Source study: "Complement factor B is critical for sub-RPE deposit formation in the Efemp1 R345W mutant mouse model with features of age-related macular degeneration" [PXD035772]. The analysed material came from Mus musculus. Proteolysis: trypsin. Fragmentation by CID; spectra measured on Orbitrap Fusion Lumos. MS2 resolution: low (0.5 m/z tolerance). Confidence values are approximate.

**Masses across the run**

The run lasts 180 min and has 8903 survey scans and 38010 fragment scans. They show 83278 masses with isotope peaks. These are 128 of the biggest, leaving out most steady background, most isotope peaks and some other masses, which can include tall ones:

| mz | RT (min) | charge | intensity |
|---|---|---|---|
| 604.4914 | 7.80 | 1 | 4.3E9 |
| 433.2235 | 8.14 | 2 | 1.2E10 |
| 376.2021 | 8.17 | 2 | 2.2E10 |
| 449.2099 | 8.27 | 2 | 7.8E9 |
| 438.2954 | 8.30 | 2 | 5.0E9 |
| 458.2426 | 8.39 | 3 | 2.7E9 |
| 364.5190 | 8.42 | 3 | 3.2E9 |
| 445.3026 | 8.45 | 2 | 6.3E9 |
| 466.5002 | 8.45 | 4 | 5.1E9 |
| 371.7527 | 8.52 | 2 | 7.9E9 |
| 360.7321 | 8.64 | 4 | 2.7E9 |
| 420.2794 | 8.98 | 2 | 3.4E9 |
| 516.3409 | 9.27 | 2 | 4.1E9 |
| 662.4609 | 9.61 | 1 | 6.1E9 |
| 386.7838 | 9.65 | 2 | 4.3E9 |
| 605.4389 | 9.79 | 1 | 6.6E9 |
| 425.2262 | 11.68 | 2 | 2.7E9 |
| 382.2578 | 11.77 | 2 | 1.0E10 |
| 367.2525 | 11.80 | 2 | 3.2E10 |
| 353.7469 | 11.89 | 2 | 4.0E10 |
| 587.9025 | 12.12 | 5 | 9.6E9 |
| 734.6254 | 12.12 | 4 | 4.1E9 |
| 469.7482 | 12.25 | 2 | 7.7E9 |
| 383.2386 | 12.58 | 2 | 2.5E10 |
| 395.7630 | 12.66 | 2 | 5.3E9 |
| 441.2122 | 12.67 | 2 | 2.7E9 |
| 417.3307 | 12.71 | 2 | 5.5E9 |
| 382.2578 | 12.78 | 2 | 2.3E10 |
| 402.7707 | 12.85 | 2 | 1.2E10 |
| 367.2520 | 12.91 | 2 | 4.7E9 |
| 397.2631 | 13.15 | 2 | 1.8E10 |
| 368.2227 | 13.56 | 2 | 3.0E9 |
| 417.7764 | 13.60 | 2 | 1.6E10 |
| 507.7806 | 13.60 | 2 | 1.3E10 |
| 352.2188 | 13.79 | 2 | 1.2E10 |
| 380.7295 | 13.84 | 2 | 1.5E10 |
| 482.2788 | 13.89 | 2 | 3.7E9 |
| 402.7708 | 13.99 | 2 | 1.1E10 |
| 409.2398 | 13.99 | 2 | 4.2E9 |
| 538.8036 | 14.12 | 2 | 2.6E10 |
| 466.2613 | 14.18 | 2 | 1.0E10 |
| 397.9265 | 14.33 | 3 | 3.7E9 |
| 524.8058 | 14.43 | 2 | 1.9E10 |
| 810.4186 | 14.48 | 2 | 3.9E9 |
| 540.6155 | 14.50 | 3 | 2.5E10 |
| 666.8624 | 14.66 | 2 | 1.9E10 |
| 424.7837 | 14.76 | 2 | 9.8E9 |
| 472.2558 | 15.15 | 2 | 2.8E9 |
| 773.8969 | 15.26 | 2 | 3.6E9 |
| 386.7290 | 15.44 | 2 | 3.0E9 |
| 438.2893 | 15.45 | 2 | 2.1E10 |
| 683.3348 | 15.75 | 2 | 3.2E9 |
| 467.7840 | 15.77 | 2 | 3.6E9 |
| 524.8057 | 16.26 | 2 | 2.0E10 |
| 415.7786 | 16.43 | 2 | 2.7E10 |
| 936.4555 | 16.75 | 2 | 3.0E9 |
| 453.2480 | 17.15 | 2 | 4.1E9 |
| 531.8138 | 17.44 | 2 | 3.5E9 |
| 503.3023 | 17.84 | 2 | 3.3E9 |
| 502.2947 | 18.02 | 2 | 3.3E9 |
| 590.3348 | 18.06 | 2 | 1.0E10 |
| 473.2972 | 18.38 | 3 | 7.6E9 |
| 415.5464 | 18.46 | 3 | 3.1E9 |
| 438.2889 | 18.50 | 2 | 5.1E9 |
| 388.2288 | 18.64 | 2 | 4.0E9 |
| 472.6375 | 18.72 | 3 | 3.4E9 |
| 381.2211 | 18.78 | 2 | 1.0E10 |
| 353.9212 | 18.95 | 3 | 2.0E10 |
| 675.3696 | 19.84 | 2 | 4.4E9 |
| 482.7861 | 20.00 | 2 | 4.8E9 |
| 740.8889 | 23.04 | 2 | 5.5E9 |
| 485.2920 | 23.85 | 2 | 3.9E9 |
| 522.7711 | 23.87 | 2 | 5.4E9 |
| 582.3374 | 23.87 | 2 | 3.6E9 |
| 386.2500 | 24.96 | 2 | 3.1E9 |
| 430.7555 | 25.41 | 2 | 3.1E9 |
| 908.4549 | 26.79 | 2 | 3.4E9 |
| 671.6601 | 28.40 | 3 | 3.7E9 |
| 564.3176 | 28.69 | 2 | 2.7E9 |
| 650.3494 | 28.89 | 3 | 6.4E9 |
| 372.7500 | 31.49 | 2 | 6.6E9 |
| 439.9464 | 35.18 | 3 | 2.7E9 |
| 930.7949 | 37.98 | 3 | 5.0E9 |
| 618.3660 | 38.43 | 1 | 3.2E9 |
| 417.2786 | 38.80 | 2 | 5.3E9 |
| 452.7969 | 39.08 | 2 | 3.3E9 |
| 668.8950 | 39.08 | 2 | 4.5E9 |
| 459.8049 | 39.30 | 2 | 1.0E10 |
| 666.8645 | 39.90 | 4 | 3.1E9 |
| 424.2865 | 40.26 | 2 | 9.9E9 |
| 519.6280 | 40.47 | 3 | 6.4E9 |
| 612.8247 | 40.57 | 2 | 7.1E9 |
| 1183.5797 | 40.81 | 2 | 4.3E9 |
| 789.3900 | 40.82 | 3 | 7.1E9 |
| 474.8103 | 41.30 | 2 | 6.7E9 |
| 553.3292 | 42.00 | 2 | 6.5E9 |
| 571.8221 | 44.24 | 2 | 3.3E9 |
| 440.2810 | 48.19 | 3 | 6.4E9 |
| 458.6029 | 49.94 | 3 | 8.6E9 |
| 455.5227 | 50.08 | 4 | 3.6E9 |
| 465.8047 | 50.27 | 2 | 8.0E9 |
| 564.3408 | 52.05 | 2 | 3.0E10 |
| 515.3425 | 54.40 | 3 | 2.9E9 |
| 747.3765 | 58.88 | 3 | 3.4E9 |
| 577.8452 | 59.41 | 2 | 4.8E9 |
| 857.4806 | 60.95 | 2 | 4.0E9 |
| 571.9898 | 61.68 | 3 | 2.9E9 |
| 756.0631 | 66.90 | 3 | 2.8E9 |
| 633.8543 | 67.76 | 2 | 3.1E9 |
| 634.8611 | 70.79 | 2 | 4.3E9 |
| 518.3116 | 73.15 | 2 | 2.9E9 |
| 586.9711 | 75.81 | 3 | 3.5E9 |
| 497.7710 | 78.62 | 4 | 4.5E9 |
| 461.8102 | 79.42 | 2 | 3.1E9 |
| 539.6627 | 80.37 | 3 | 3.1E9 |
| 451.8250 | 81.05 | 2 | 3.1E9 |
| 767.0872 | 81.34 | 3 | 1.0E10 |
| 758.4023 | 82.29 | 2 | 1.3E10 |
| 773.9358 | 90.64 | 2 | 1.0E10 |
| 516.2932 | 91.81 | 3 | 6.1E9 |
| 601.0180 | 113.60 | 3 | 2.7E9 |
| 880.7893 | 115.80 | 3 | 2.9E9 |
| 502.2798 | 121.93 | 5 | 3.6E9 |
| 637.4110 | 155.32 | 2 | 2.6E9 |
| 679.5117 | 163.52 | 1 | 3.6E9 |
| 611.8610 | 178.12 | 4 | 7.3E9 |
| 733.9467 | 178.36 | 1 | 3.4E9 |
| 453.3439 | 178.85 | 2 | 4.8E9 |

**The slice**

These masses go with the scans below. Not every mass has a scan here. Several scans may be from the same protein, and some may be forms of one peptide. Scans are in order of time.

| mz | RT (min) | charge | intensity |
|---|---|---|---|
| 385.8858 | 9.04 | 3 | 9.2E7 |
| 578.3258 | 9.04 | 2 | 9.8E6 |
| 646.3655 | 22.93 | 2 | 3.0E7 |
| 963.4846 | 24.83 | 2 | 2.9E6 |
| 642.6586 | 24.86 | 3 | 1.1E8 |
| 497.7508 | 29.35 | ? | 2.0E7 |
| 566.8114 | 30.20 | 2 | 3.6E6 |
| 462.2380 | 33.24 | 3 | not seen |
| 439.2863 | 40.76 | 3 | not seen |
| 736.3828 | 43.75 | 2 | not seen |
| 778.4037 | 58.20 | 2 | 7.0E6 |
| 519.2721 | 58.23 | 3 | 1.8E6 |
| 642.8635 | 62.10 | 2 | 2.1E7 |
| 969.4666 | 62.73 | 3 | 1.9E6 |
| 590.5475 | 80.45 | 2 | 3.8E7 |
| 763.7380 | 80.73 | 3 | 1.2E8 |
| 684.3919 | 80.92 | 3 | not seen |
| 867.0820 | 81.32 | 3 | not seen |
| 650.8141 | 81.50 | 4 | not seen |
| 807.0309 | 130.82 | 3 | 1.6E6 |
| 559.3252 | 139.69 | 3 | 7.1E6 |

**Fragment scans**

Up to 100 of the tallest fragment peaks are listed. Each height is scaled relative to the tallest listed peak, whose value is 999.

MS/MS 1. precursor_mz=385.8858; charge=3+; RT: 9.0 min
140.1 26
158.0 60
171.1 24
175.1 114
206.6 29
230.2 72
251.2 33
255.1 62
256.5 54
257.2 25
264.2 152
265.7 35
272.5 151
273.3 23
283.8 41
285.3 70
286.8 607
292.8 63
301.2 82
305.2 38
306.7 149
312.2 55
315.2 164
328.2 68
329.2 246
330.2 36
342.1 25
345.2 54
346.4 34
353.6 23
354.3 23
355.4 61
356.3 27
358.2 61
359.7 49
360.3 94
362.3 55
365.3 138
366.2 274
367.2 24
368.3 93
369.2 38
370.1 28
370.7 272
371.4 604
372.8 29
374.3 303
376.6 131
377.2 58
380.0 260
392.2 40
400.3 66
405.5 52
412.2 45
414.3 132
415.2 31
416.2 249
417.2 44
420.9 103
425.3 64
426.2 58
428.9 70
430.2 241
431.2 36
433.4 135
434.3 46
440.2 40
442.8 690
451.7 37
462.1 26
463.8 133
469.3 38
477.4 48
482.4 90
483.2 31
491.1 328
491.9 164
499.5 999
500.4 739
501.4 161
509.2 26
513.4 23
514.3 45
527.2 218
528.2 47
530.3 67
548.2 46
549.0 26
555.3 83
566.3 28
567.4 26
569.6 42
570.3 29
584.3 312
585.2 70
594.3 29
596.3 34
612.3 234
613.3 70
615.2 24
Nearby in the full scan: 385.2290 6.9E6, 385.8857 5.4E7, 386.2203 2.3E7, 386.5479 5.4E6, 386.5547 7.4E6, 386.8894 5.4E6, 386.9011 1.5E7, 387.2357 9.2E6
Labelled peaks: 175.1 y1 +R; 329.2 y3 +GP; 430.2 y4 +T; 527.2 y5 +P; 264.2 y5 2+; 584.3 y6 +G; 370.7 y7 2+ +R; 416.2 b2 +[TMT6plex]-GE; 286.8 b3 2+ +R; 315.2 b4 2+ +G; 414.3 b6 2+ +PT; 442.8 b7 2+ +G; 491.1 b8 2+ +P; 555.3 b3-NH3; 482.4 b8-H2O 2+; 380.0 parent-H2O 3+; 417.2 b2 13C; 431.2 y4 13C; 528.2 y5 13C; 585.2 y6 13C
Call: [TMT6plex]-GERGPTGPR (99%)

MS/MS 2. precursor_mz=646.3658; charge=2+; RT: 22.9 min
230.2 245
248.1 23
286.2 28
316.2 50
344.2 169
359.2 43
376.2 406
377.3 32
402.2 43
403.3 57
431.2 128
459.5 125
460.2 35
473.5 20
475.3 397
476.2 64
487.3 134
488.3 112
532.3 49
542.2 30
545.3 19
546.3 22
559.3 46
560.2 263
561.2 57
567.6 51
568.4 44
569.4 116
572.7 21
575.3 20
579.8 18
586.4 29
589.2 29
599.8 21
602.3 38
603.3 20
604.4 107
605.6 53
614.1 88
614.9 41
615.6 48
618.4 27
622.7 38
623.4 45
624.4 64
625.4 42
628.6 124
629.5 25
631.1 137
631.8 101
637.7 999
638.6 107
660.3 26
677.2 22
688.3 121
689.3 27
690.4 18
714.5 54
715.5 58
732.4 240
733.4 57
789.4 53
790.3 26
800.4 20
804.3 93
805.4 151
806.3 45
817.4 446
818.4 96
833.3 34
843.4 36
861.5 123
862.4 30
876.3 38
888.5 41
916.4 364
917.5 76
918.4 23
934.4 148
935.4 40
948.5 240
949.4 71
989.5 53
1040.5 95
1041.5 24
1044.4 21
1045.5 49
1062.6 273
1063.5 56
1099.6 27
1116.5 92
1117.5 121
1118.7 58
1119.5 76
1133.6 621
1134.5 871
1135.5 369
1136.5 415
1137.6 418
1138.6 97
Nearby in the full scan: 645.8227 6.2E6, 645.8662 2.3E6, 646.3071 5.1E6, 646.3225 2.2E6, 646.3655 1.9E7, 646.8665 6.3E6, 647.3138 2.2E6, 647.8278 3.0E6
Labelled peaks: 376.2 y1 +K[TMT6plex]; 475.3 y2 +V; 604.4 y3 +E; 732.4 y4 +Q; 861.5 y5 +E; 948.5 y6 +S; 344.2 b1 +[TMT6plex]-N; 431.2 b2 +S; 560.2 b3 +E; 688.3 b4 +Q; 817.4 b5 +E; 916.4 b6 +V; 359.2 y1-NH3; 714.5 y4-H2O; 843.4 y5-H2O; 542.2 b3-H2O; 800.4 b5-NH3; 316.2 a1; 403.3 a2; 532.3 a3; 660.3 a4; 888.5 a6; 637.7 parent-H2O 2+; 377.3 y1 13C; 476.2 y2 13C; 561.2 b3 13C; 689.3 b4 13C; 733.4 y4 13C; 818.4 b5 13C; 862.4 y5 13C; 917.5 b6 13C; 949.4 y6 13C
Call: [TMT6plex]-NSEQEVK[TMT6plex] (99%)

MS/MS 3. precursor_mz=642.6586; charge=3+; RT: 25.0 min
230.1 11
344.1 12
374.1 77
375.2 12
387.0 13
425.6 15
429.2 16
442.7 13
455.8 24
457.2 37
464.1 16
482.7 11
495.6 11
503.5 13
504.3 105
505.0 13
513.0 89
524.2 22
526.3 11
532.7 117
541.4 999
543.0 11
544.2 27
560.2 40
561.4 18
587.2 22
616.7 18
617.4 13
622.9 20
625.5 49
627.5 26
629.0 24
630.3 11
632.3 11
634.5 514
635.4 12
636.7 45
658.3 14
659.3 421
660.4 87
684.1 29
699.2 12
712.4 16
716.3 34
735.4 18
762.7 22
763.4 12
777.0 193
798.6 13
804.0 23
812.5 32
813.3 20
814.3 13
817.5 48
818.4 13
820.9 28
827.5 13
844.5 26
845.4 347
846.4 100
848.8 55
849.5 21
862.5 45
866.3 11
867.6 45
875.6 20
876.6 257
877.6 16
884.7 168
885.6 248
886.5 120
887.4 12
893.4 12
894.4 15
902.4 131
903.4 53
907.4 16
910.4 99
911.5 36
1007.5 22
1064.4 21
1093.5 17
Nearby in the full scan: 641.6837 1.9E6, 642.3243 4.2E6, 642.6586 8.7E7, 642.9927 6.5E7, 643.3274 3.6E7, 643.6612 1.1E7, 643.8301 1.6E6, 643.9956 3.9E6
Labelled peaks: 374.1 y3 +AQR; 560.2 y5 +GE; 513.0 y10 2+; 541.4 y11 2+ +G; 634.5 y13 2+ +GE; 457.2 b3 +[TMT6plex]-GGL; 544.2 b4 +S; 659.3 b5 +D; 845.4 b7 +GE; 902.4 b8 +G; 777.0 b15 2+; 876.6 b17 2+ +AQ; 910.4 y9-NH3; 1007.5 y10-NH3; 867.6 b17-H2O 2+; 532.7 y11-NH3 2+ or y11-H2O 2+; 375.2 y3 13C; 561.4 y5 13C; 660.4 b5 13C; 846.4 b7 13C; 903.4 b8 13C; 911.5 y9-NH3 13C
Call: [TMT6plex]-GGLSDGEGPPGGRGEAQR (99%)

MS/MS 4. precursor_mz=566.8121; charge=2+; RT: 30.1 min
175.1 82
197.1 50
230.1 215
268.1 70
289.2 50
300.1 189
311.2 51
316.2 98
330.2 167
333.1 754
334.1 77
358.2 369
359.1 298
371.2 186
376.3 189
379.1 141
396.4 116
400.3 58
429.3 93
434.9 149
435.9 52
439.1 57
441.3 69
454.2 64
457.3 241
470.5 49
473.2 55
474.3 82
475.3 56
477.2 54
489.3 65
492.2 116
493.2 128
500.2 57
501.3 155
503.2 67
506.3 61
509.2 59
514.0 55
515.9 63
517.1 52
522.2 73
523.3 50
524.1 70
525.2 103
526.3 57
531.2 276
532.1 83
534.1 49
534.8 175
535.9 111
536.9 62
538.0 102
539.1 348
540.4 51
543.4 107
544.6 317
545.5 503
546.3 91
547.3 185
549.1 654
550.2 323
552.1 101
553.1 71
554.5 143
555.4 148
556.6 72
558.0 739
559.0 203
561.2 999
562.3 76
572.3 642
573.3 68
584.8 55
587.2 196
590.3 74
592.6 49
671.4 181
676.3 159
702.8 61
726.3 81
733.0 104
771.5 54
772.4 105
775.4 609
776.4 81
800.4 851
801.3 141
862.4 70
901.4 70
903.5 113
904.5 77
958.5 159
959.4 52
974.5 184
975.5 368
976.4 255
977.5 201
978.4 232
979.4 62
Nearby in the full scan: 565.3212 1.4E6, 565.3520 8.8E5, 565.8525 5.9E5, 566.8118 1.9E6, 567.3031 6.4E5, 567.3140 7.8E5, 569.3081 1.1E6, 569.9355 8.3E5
Labelled peaks: 175.1 y1 +R; 333.1 y3 +TG; 561.2 y5 +VE; 676.3 y6 +D; 775.4 y7 +V; 358.2 b1 +[TMT6plex]-Q; 457.3 b2 +V; 572.3 b3 +D; 671.4 b4 +V; 800.4 b5 +E; 901.4 b6 +T; 958.5 b7 +G; 316.2 y3-NH3; 330.2 a1; 429.3 a2; 772.4 a5; 558.0 parent-H2O 2+; 562.3 y5 13C; 573.3 b3 13C; 776.4 y7 13C; 801.3 b5 13C; 959.4 b7 13C
Call: [TMT6plex]-QVDVETGR (99%)

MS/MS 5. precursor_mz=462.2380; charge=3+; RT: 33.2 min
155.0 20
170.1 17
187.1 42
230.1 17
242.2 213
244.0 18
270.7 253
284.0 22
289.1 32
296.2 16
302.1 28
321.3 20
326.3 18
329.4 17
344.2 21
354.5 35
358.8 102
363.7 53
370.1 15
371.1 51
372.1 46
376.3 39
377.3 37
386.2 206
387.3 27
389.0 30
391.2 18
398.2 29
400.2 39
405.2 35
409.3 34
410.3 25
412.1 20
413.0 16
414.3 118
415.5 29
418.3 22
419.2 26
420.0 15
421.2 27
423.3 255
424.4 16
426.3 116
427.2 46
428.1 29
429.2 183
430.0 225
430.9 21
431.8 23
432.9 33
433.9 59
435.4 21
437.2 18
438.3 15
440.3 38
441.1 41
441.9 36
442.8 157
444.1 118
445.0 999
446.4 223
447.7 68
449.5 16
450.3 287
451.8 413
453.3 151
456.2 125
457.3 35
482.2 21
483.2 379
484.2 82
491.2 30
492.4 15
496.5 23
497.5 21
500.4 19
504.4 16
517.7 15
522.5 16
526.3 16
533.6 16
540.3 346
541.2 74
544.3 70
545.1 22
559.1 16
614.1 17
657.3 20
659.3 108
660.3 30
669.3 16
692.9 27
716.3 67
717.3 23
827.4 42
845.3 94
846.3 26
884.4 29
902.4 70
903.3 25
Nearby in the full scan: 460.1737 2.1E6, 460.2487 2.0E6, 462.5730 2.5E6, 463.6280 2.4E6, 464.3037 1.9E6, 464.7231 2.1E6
Compared with scan 3, the neutral mass is about 541.26 Da lighter. Recurring here: that scan's b4, b5, b7 and b8. Shifted by that mass, divided by the ion's charge: scan 3's y10 2+ to 242.2 (y5 2+ here), y11 2+ to 270.7 (y6 2+ here), y13 2+ to 363.7 (y8 2+ here).
Labelled peaks: 289.1 y3 +GGR; 386.2 y4 +P; 483.2 y5 +P; 242.2 y5 2+; 540.3 y6 +G; 270.7 y6 2+; 363.7 y8 2+ +GE; 421.2 y9 2+ +D; 344.2 b2 +[TMT6plex]-GG; 544.3 b4 +LS; 659.3 b5 +D; 716.3 b6 +G; 358.8 b6 2+; 845.3 b7 +E; 423.3 b7 2+; 902.4 b8 +G; 451.8 b8 2+; 827.4 b7-H2O; 414.3 b7-H2O 2+; 884.4 b8-H2O; 442.8 b8-H2O 2+; 429.2 a3; 387.3 y4 13C; 484.2 y5 13C; 541.2 y6 13C; 545.1 b4 13C; 660.3 b5 13C; 717.3 b6 13C; 846.3 b7 13C; 903.3 b8 13C
Call: [TMT6plex]-GGLSDGEGPPGGR (99%)

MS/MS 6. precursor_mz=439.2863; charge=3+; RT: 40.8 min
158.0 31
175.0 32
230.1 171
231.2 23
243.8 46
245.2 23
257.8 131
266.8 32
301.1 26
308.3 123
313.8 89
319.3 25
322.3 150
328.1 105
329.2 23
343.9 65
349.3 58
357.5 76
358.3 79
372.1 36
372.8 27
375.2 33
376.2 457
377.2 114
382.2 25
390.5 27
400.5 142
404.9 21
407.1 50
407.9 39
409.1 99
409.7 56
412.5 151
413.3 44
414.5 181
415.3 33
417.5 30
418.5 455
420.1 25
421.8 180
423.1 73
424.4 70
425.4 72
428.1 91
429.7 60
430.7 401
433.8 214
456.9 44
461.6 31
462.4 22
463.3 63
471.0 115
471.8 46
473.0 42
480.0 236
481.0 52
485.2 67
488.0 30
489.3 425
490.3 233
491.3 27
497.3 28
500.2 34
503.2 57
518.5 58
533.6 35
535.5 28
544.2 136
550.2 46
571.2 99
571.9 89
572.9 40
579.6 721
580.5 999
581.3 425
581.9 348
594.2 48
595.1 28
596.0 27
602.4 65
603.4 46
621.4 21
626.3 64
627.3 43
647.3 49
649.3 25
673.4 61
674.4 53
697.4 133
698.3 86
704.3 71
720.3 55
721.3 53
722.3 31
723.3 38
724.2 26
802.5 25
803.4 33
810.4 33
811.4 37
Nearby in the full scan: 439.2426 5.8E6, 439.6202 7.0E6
Labelled peaks: 376.2 y1 +K[TMT6plex]; 489.3 y2 +L; 602.4 y3 +I; 673.4 y4 +A; 802.5 y5 +E; 480.0 y6 2+ +R; 257.8 b2 2+ +[TMT6plex]-QR; 322.3 b3 2+ +E; 414.5 b5 2+ +AI; 471.0 b6 2+ or y6-H2O 2+; 377.2 y1 13C
Call: [TMT6plex]-QREAILK[TMT6plex] (98%)

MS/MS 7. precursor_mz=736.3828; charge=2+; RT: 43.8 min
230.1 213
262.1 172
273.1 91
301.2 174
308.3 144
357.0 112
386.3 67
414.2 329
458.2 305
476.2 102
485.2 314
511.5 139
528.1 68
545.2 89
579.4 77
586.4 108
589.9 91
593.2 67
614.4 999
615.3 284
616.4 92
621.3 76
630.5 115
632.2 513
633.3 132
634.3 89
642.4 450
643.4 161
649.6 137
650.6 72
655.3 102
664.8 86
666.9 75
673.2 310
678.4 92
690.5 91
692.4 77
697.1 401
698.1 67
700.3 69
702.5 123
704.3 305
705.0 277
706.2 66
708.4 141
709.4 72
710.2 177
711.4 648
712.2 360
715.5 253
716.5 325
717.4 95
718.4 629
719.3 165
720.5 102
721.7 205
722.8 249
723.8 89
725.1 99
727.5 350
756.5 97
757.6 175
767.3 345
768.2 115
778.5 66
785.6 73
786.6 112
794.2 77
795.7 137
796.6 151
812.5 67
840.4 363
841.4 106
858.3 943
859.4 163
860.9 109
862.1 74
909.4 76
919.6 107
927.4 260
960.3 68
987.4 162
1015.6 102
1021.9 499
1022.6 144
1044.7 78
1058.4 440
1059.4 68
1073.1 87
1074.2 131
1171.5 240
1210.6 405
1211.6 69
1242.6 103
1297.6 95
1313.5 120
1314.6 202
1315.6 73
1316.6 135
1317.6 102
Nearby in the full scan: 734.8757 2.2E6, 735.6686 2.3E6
Labelled peaks: 262.1 y2 +SR; 545.2 y5 +PGE; 632.2 y6 +S; 858.3 y8 +PE; 987.4 y9 +E; 1058.4 y10 +A; 1171.5 y11 +I; 301.2 b1 +[TMT6plex]-A; 414.2 b2 +I; 485.2 b3 +A; 614.4 b4 +E; 711.4 b5 +P; 840.4 b6 +E; 927.4 b7 +S; 1210.6 b10 +PGE; 1297.6 b11 +S; 528.1 y5-NH3; 909.4 b7-H2O; 273.1 a1; 386.3 a2; 812.5 a6; 586.4 a4 or y11 2+; 727.5 parent-H2O 2+; 615.3 b4 13C; 633.3 y6 13C; 841.4 b6 13C; 859.4 y8 13C; 1059.4 y10 13C; 1211.6 b10 13C
Call: [TMT6plex]-AIAEPESPGESR (99%)

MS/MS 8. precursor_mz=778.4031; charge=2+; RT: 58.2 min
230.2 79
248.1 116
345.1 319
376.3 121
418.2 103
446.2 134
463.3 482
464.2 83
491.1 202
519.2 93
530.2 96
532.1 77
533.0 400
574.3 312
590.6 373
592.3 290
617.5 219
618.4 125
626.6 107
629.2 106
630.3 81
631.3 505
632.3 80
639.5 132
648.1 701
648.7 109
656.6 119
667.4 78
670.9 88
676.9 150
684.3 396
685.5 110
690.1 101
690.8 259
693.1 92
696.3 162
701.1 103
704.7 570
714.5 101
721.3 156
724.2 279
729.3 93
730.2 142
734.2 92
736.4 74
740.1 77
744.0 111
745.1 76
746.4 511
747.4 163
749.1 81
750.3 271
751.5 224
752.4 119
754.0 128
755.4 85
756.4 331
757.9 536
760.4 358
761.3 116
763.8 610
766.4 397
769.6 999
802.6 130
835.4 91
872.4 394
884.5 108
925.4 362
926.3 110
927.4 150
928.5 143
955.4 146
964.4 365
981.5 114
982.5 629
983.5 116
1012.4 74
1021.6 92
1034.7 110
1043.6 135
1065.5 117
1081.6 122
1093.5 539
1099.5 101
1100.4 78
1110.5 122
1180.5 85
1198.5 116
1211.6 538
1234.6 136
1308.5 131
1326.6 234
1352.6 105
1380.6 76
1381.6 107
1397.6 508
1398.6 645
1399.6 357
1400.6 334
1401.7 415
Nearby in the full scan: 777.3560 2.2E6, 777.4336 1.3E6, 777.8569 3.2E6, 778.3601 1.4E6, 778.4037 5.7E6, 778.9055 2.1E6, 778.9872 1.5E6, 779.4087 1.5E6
Labelled peaks: 376.3 y1 +K[TMT6plex]; 463.3 y2 +S; 592.3 y3 +E; 721.3 y4 +E; 925.4 y6 +FG; 982.5 y7 +G; 1110.5 y8 +Q; 1211.6 y9 +T; 345.1 b1 +[TMT6plex]-D; 446.2 b2 +T; 574.3 b3 +Q; 631.3 b4 +G; 835.4 b6 +FG; 964.4 b7 +E; 1093.5 b8 +E; 1180.5 b9 +S; 760.4 b5-H2O; 418.2 a2; 769.6 parent-H2O 2+; 464.2 y2 13C; 632.3 b4 13C; 761.3 b5-H2O 13C; 926.3 y6 13C; 983.5 y7 13C
Call: [TMT6plex]-DTQGFGEESK[TMT6plex] (99%)

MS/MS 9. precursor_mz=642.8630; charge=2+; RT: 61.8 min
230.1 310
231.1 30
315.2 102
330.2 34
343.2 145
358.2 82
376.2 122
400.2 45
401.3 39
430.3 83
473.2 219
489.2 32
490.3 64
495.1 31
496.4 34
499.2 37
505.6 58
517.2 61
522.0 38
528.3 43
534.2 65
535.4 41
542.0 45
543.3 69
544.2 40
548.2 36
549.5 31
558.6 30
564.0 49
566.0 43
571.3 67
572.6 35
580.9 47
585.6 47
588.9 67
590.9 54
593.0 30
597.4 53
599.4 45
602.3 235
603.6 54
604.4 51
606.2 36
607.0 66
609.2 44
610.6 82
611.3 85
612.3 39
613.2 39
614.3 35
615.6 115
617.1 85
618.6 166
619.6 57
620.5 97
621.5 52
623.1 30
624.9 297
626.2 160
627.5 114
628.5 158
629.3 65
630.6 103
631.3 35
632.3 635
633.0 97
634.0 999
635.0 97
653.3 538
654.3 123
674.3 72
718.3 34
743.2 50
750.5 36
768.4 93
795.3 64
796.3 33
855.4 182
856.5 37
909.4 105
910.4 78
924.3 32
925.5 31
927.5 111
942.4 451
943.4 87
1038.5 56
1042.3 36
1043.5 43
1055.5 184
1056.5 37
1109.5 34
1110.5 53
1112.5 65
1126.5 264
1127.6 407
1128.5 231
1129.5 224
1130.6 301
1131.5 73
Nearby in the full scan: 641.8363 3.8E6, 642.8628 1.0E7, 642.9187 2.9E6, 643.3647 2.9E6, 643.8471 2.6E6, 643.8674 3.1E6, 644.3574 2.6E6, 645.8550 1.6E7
Labelled peaks: 376.2 y1 +K[TMT6plex]; 490.3 y2 +N; 653.3 y3 +Y; 768.4 y4 +D; 855.4 y5 +S; 942.4 y6 +S; 343.2 b1 +[TMT6plex]-L; 430.3 b2 +S; 632.3 b4 +SD; 795.3 b5 +Y; 909.4 b6 +N; 358.2 y1-H2O; 473.2 y2-NH3; 499.2 b3-H2O; 315.2 a1; 489.2 a3; 634.0 parent-H2O 2+; 654.3 y3 13C; 796.3 b5 13C; 856.5 y5 13C; 910.4 b6 13C; 943.4 y6 13C
Call: [TMT6plex]-LSSDYNK[TMT6plex] (99%)

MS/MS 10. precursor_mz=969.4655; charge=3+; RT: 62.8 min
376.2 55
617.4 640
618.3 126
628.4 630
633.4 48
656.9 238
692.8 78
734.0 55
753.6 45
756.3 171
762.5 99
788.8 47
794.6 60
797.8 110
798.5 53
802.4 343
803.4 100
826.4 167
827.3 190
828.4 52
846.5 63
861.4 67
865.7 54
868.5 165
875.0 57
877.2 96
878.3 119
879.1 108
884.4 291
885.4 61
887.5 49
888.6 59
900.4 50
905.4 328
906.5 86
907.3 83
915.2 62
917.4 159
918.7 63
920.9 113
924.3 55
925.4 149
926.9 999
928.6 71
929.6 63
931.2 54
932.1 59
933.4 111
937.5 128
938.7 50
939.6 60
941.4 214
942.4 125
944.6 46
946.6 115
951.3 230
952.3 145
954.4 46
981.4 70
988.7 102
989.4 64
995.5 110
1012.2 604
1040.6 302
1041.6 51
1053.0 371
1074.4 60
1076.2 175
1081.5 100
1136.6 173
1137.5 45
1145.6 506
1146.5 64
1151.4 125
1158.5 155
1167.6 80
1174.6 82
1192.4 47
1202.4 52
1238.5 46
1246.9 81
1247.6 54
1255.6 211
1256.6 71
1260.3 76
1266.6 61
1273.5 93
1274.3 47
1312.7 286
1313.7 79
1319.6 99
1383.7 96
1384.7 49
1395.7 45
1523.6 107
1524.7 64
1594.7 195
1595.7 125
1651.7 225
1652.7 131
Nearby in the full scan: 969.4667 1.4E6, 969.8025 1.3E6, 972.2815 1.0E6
Labelled peaks: 1266.6 y12; 1395.7 y13 +E; 827.3 y15 2+ +QE; 877.2 y16 2+ +T; 951.3 y17 2+ +F; 1167.6 y21 2+; 756.3 b11 2+; 905.4 b14 2+ +EGP[Oxidation]; 878.3 y8-H2O; 1158.5 y21-H2O 2+
Call: [TMT6plex]-RSVASQFFTQEEGP[Oxidation]SIDGMTTSER as its M+1 isotope (15%); alternatively [TMT6plex]-RSVASQFFTQEEGPSIDGM[Oxidation]TTSER as its M+1 isotope (10%)
Localization is not certain.

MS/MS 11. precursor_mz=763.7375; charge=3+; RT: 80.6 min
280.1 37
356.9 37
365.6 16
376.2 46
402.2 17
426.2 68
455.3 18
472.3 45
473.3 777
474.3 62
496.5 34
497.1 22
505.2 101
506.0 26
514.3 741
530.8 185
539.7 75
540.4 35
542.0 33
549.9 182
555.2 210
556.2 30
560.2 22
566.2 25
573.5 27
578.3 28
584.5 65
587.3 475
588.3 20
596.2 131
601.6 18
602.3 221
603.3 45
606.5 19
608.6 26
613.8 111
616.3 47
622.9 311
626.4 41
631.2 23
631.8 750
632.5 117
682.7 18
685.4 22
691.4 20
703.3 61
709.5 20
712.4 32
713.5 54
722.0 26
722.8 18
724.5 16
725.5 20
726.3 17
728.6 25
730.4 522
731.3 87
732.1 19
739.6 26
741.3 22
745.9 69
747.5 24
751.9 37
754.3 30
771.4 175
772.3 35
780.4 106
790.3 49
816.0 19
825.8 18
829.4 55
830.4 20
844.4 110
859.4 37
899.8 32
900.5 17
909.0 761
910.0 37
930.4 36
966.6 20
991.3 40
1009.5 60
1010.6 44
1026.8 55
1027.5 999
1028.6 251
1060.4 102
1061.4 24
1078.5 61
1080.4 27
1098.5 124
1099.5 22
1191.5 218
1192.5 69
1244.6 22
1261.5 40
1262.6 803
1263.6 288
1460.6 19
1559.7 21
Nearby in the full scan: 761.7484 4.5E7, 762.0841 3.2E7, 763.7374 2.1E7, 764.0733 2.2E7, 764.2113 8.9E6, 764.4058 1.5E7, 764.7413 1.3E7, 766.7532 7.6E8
Labelled peaks: 376.2 y1 +K[TMT6plex]; 473.3 y2 +P; 602.3 y3 +E; 730.4 y4 +Q; 829.4 y5 +V; 930.4 y6 +T; 1027.5 y7 +P; 514.3 y7 2+; 1098.5 y8 +A; 549.9 y8 2+; 616.3 b3 +[TMT6plex]-EQE; 703.3 b4 +S; 790.3 b5 +S; 1078.5 b9; 539.7 b9 2+; 1191.5 b10 +L; 596.2 b10 2+; 1262.6 b11 +A; 631.8 b11 2+; 1460.6 b13 +PT; 1559.7 b14 +V; 780.4 b14 2+; 844.4 b15 2+ +Q; 909.0 b16 2+ +E; 712.4 y4-H2O; 859.4 b6-H2O; 1060.4 b9-H2O; 530.8 b9-H2O 2+; 587.3 b10-H2O 2+; 1244.6 b11-H2O; 622.9 b11-H2O 2+; 771.4 b14-H2O 2+; 474.3 y2 13C; 603.3 y3 13C; 731.3 y4 13C; 830.4 y5 13C; 1028.6 y7 13C; 1099.5 y8 13C; 1192.5 b10 13C; 1263.6 b11 13C
Call: [TMT6plex]-EQESSSGGSLAPTVQEPK[TMT6plex] (99%)

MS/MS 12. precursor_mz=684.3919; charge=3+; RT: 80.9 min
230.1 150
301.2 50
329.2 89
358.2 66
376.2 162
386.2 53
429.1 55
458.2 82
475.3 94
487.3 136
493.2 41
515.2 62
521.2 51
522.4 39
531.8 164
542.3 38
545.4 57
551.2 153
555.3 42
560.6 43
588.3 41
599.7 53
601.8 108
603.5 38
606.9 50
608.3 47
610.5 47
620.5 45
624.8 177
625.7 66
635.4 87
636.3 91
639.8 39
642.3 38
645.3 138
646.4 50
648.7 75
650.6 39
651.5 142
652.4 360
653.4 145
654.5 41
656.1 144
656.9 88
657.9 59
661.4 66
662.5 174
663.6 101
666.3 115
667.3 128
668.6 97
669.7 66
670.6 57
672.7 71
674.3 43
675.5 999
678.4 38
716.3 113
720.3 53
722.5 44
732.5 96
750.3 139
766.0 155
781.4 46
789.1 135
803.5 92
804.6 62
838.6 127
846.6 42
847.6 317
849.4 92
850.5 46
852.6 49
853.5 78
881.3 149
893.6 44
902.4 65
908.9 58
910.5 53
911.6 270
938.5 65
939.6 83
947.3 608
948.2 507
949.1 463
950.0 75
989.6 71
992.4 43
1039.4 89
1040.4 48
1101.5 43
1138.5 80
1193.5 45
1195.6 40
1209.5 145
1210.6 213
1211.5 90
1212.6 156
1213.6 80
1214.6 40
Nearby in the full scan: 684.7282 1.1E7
Labelled peaks: 376.2 y1 +K[TMT6plex]; 475.3 y2 +V; 588.3 y3 +I; 645.3 y4 +G; 716.3 y5 +A; 803.5 y6 +S; 989.6 y8 +GE; 601.8 y10 2+ +GR; 651.5 y11 2+ +V; 766.0 y14 2+ +SAA; 847.6 y15 2+ +Y; 521.2 b2 +[TMT6plex]-QY; 608.3 b3 +S; 750.3 b5 +AA; 849.4 b6 +V; 531.8 b8 2+ +GR; 624.8 b10 2+ +GE; 668.6 b11 2+ +S; 732.5 b13 2+ +AG; 789.1 b14 2+ +I; 551.2 b9-H2O 2+; 493.2 a2; 458.2 y2-NH3 or y12 3+; 838.6 b15 2+ or y15-H2O 2+; 646.4 y4 13C; 804.6 y6 13C; 850.5 b6 13C
Call: [TMT6plex]-QYSAAVGRGESAGIVK[TMT6plex] (99%)

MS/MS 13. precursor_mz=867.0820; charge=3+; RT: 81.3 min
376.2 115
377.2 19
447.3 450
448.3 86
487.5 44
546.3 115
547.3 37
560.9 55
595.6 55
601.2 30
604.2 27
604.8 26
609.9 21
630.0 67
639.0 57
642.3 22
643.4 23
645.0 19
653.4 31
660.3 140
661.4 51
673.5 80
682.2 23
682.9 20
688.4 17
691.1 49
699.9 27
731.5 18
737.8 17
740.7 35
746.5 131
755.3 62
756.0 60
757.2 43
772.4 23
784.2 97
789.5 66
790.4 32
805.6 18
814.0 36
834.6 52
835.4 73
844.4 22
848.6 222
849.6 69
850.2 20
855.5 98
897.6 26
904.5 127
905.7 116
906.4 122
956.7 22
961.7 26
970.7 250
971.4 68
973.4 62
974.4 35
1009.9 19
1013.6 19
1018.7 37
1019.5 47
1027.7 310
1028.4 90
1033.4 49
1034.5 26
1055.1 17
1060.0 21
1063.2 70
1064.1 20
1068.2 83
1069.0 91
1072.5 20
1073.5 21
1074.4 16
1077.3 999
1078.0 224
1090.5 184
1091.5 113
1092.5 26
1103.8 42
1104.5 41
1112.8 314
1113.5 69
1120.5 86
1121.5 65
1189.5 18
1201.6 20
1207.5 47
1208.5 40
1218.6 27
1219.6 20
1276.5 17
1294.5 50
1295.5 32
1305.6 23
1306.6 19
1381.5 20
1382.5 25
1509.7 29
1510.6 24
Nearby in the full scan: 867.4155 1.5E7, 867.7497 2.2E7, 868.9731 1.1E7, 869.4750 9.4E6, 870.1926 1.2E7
Labelled peaks: 376.2 y1 +K[TMT6plex]; 447.3 y2 +A; 546.3 y3 +V; 660.3 y4 +N; 789.5 y5 +E; 904.5 y6 +D; 1033.4 y7 +E; 1090.5 y8 +G; 1218.6 y9 +Q; 609.9 y9 2+; 1305.6 y10 +S; 653.4 y10 2+; 814.0 y13 2+ +FSS; 844.4 b5; 973.4 b6 +E; 1120.5 b7 +F; 1207.5 b8 +S; 1294.5 b9 +S; 1381.5 b10 +S; 1509.7 b11 +Q; 755.3 b11 2+; 784.2 b12 2+ +G; 848.6 b13 2+ +E; 1027.7 b16 2+ +DEN; 1077.3 b17 2+ +V; 1112.8 b18 2+ +A; 643.4 y4-NH3; 772.4 y5-NH3; 1072.5 y8-H2O; 1073.5 y8-NH3; 746.5 b11-H2O 2+; 1068.2 b17-H2O 2+; 970.7 b15 2+ or y16-H2O 2+; 377.2 y1 13C; 448.3 y2 13C; 547.3 y3 13C; 661.4 y4 13C; 790.4 y5 13C; 974.4 b6 13C; 1034.5 y7 13C; 1074.4 y8-NH3 13C; 1091.5 y8 13C; 1121.5 b7 13C; 1208.5 b8 13C; 1219.6 y9 13C; 1295.5 b9 13C; 1306.6 y10 13C; 1510.6 b11 13C
Call: [TMT6plex]-HFQDSEFSSSQGEDENVAK[TMT6plex] (99%)

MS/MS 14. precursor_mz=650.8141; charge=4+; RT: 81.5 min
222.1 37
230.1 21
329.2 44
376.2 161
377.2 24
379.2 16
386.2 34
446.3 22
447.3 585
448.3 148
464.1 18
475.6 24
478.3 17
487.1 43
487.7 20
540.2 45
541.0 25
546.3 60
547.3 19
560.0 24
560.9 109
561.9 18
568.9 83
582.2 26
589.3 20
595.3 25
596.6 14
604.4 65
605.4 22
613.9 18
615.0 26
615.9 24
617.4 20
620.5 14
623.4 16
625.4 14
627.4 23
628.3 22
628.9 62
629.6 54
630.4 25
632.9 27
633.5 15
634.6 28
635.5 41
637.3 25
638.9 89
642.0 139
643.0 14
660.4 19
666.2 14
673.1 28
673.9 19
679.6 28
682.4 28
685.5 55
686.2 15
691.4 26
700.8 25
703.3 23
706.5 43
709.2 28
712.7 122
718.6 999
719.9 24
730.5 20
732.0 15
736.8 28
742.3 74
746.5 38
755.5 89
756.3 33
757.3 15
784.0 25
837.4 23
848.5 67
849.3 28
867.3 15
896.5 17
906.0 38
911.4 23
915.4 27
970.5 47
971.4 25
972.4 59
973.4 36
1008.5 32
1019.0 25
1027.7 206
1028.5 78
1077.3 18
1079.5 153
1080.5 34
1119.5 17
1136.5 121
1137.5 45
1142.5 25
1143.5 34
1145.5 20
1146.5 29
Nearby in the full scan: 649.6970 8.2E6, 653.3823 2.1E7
Labelled peaks: 376.2 y1 +K[TMT6plex]; 447.3 y2 +A; 546.3 y3 +V; 560.9 b7 2+; 691.4 b10 2+ +SSS; 755.5 b11 2+ +Q; 1027.7 b16 2+; 638.9 b9-H2O 2+; 377.2 y1 13C; 448.3 y2 13C; 547.3 y3 13C
Call: [TMT6plex]-HFQDSEFSSSQGEDENVAK[TMT6plex] as its M+1 isotope (99%)

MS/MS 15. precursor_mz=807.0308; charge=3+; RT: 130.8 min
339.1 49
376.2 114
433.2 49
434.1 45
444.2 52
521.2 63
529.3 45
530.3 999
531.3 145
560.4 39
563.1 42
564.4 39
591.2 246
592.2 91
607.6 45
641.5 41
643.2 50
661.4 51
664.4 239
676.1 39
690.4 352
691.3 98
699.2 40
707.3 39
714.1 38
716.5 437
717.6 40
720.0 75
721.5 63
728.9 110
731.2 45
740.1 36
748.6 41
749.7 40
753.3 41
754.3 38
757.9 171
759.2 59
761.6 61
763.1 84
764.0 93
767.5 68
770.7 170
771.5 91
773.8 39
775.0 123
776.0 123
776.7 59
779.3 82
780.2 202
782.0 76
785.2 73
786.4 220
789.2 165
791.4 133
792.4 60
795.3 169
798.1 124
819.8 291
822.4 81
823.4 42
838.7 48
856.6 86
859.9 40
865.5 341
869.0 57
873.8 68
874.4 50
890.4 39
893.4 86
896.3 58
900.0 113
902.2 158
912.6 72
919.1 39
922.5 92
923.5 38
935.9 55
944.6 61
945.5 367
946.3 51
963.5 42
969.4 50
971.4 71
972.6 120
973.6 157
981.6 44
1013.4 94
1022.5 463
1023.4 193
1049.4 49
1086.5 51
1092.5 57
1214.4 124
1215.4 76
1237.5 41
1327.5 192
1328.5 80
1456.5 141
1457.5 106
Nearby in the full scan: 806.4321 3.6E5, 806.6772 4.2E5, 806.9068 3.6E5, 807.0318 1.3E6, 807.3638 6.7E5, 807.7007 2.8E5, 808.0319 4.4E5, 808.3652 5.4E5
Labelled peaks: 376.2 y1 +K[TMT6plex]; 433.2 y2 +G; 530.3 y3 +P; 690.4 y4 +C[Carbamidomethyl]; 963.5 y6 +C[Carbamidomethyl]L; 1092.5 y7 +E; 971.4 b5; 1214.4 b7 +DQ; 1327.5 b8 +I; 664.4 b8 2+; 1456.5 b9 +E; 728.9 b9 2+; 865.5 b11 2+ +C[Carbamidomethyl]L; 945.5 b12 2+ +C[Carbamidomethyl]; 1022.5 b14 2+ +PG; 786.4 y5-NH3; 1013.4 b14-H2O 2+; 531.3 y3 13C; 691.3 y4 13C; 1215.4 b7 13C; 1328.5 b8 13C; 1457.5 b9 13C
Call: [TMT6plex]-EC[Carbamidomethyl]C[Carbamidomethyl]EYDQIEC[Carbamidomethyl]LC[Carbamidomethyl]PGK[TMT6plex] (98%)

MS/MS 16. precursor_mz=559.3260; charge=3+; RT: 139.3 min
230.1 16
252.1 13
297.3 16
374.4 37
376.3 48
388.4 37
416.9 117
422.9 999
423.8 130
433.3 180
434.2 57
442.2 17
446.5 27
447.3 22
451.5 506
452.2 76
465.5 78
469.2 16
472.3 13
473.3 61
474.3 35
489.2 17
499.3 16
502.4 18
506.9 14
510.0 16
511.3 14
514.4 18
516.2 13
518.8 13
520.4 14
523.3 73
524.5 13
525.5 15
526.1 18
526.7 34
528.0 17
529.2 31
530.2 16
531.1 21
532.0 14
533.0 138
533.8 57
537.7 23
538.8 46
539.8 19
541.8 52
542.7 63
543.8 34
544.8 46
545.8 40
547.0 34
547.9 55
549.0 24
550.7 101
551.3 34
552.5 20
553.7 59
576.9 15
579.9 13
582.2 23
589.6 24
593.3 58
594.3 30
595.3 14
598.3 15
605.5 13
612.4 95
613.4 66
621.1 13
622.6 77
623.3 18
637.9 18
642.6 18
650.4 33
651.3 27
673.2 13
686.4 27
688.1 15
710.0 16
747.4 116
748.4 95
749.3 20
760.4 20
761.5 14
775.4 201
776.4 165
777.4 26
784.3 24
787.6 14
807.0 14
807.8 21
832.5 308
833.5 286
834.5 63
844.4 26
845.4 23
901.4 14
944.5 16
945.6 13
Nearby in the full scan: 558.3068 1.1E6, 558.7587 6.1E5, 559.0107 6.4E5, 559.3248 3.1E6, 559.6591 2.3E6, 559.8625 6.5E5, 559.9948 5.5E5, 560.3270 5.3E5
Labelled peaks: 376.3 y1 +K[TMT6plex]; 433.3 y2 +G; 593.3 y3 +C[Carbamidomethyl]; 650.4 y4 +G; 747.4 y5 +P; 844.4 y6 +P; 422.9 y6 2+; 451.5 y7 2+ +G; 533.0 y8 2+ +Y; 612.4 b4; 775.4 b5 +Y; 832.5 b6 +G; 416.9 b6 2+; 434.2 y2 13C; 594.3 y3 13C
Call: [TMT6plex]-GVLLYGPPGC[Carbamidomethyl]GK[TMT6plex] (99%)

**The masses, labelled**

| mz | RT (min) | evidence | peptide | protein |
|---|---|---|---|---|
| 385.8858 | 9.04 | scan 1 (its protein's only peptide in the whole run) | [TMT6plex]-GERGPTGPR | Col11a2 (rests on one peptide) |
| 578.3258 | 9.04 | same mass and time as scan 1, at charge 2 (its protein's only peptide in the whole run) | [TMT6plex]-GERGPTGPR | Col11a2 (rests on one peptide) |
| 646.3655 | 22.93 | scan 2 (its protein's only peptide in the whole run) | [TMT6plex]-NSEQEVK[TMT6plex] | Ralgapb (rests on one peptide) |
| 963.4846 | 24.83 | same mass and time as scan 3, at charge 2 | [TMT6plex]-GGLSDGEGPPGGRGEAQR | Sv2a |
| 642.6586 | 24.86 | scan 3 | [TMT6plex]-GGLSDGEGPPGGRGEAQR | Sv2a |
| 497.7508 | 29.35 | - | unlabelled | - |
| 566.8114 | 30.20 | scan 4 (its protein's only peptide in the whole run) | [TMT6plex]-QVDVETGR | Bms1 (rests on one peptide) |
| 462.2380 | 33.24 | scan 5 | [TMT6plex]-GGLSDGEGPPGGR | Sv2a |
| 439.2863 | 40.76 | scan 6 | [TMT6plex]-QREAILK[TMT6plex] | Atad1 |
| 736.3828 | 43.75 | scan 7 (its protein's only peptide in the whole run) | [TMT6plex]-AIAEPESPGESR | Tjp3 (rests on one peptide) |
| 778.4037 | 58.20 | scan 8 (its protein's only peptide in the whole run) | [TMT6plex]-DTQGFGEESK[TMT6plex] | Smim7 (rests on one peptide) |
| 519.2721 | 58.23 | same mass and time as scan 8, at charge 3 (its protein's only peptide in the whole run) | [TMT6plex]-DTQGFGEESK[TMT6plex] | Smim7 (rests on one peptide) |
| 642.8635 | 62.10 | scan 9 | [TMT6plex]-LSSDYNK[TMT6plex] | Kif5c |
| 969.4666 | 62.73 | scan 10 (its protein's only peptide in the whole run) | [TMT6plex]-RSVASQFFTQEEGP[Oxidation]SIDGMTTSER as its M+1 isotope (only a guess) | Sympk, if the peptide is right (rests on one peptide) |
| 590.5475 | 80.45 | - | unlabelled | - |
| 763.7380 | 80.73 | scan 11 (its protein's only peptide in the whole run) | [TMT6plex]-EQESSSGGSLAPTVQEPK[TMT6plex] | Tmx3 (rests on one peptide) |
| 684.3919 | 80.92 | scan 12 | [TMT6plex]-QYSAAVGRGESAGIVK[TMT6plex] | Itih4 |
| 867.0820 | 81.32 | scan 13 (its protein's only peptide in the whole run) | [TMT6plex]-HFQDSEFSSSQGEDENVAK[TMT6plex] | Fam169a (rests on one peptide) |
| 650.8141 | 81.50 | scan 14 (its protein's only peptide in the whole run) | [TMT6plex]-HFQDSEFSSSQGEDENVAK[TMT6plex] as its M+1 isotope | Fam169a (rests on one peptide) |
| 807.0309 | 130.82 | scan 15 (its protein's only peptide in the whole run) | [TMT6plex]-EC[Carbamidomethyl]C[Carbamidomethyl]EYDQIEC[Carbamidomethyl]LC[Carbamidomethyl]PGK[TMT6plex] | Pamr1 (rests on one peptide) |
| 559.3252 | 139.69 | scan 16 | [TMT6plex]-GVLLYGPPGC[Carbamidomethyl]GK[TMT6plex] | Atad1 |

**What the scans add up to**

- Scans 3 and 5: 2 peptides of Synaptic vesicle glycoprotein 2A (Sv2a, Q9JIS5). These scans cover residues 124-141 of its 742 residues.
- Scans 6 and 16: 2 peptides of Outer mitochondrial transmembrane helix translocase (Atad1, Q9D5T0). These scans cover residues 128-139 and 264-270 of its 361 residues.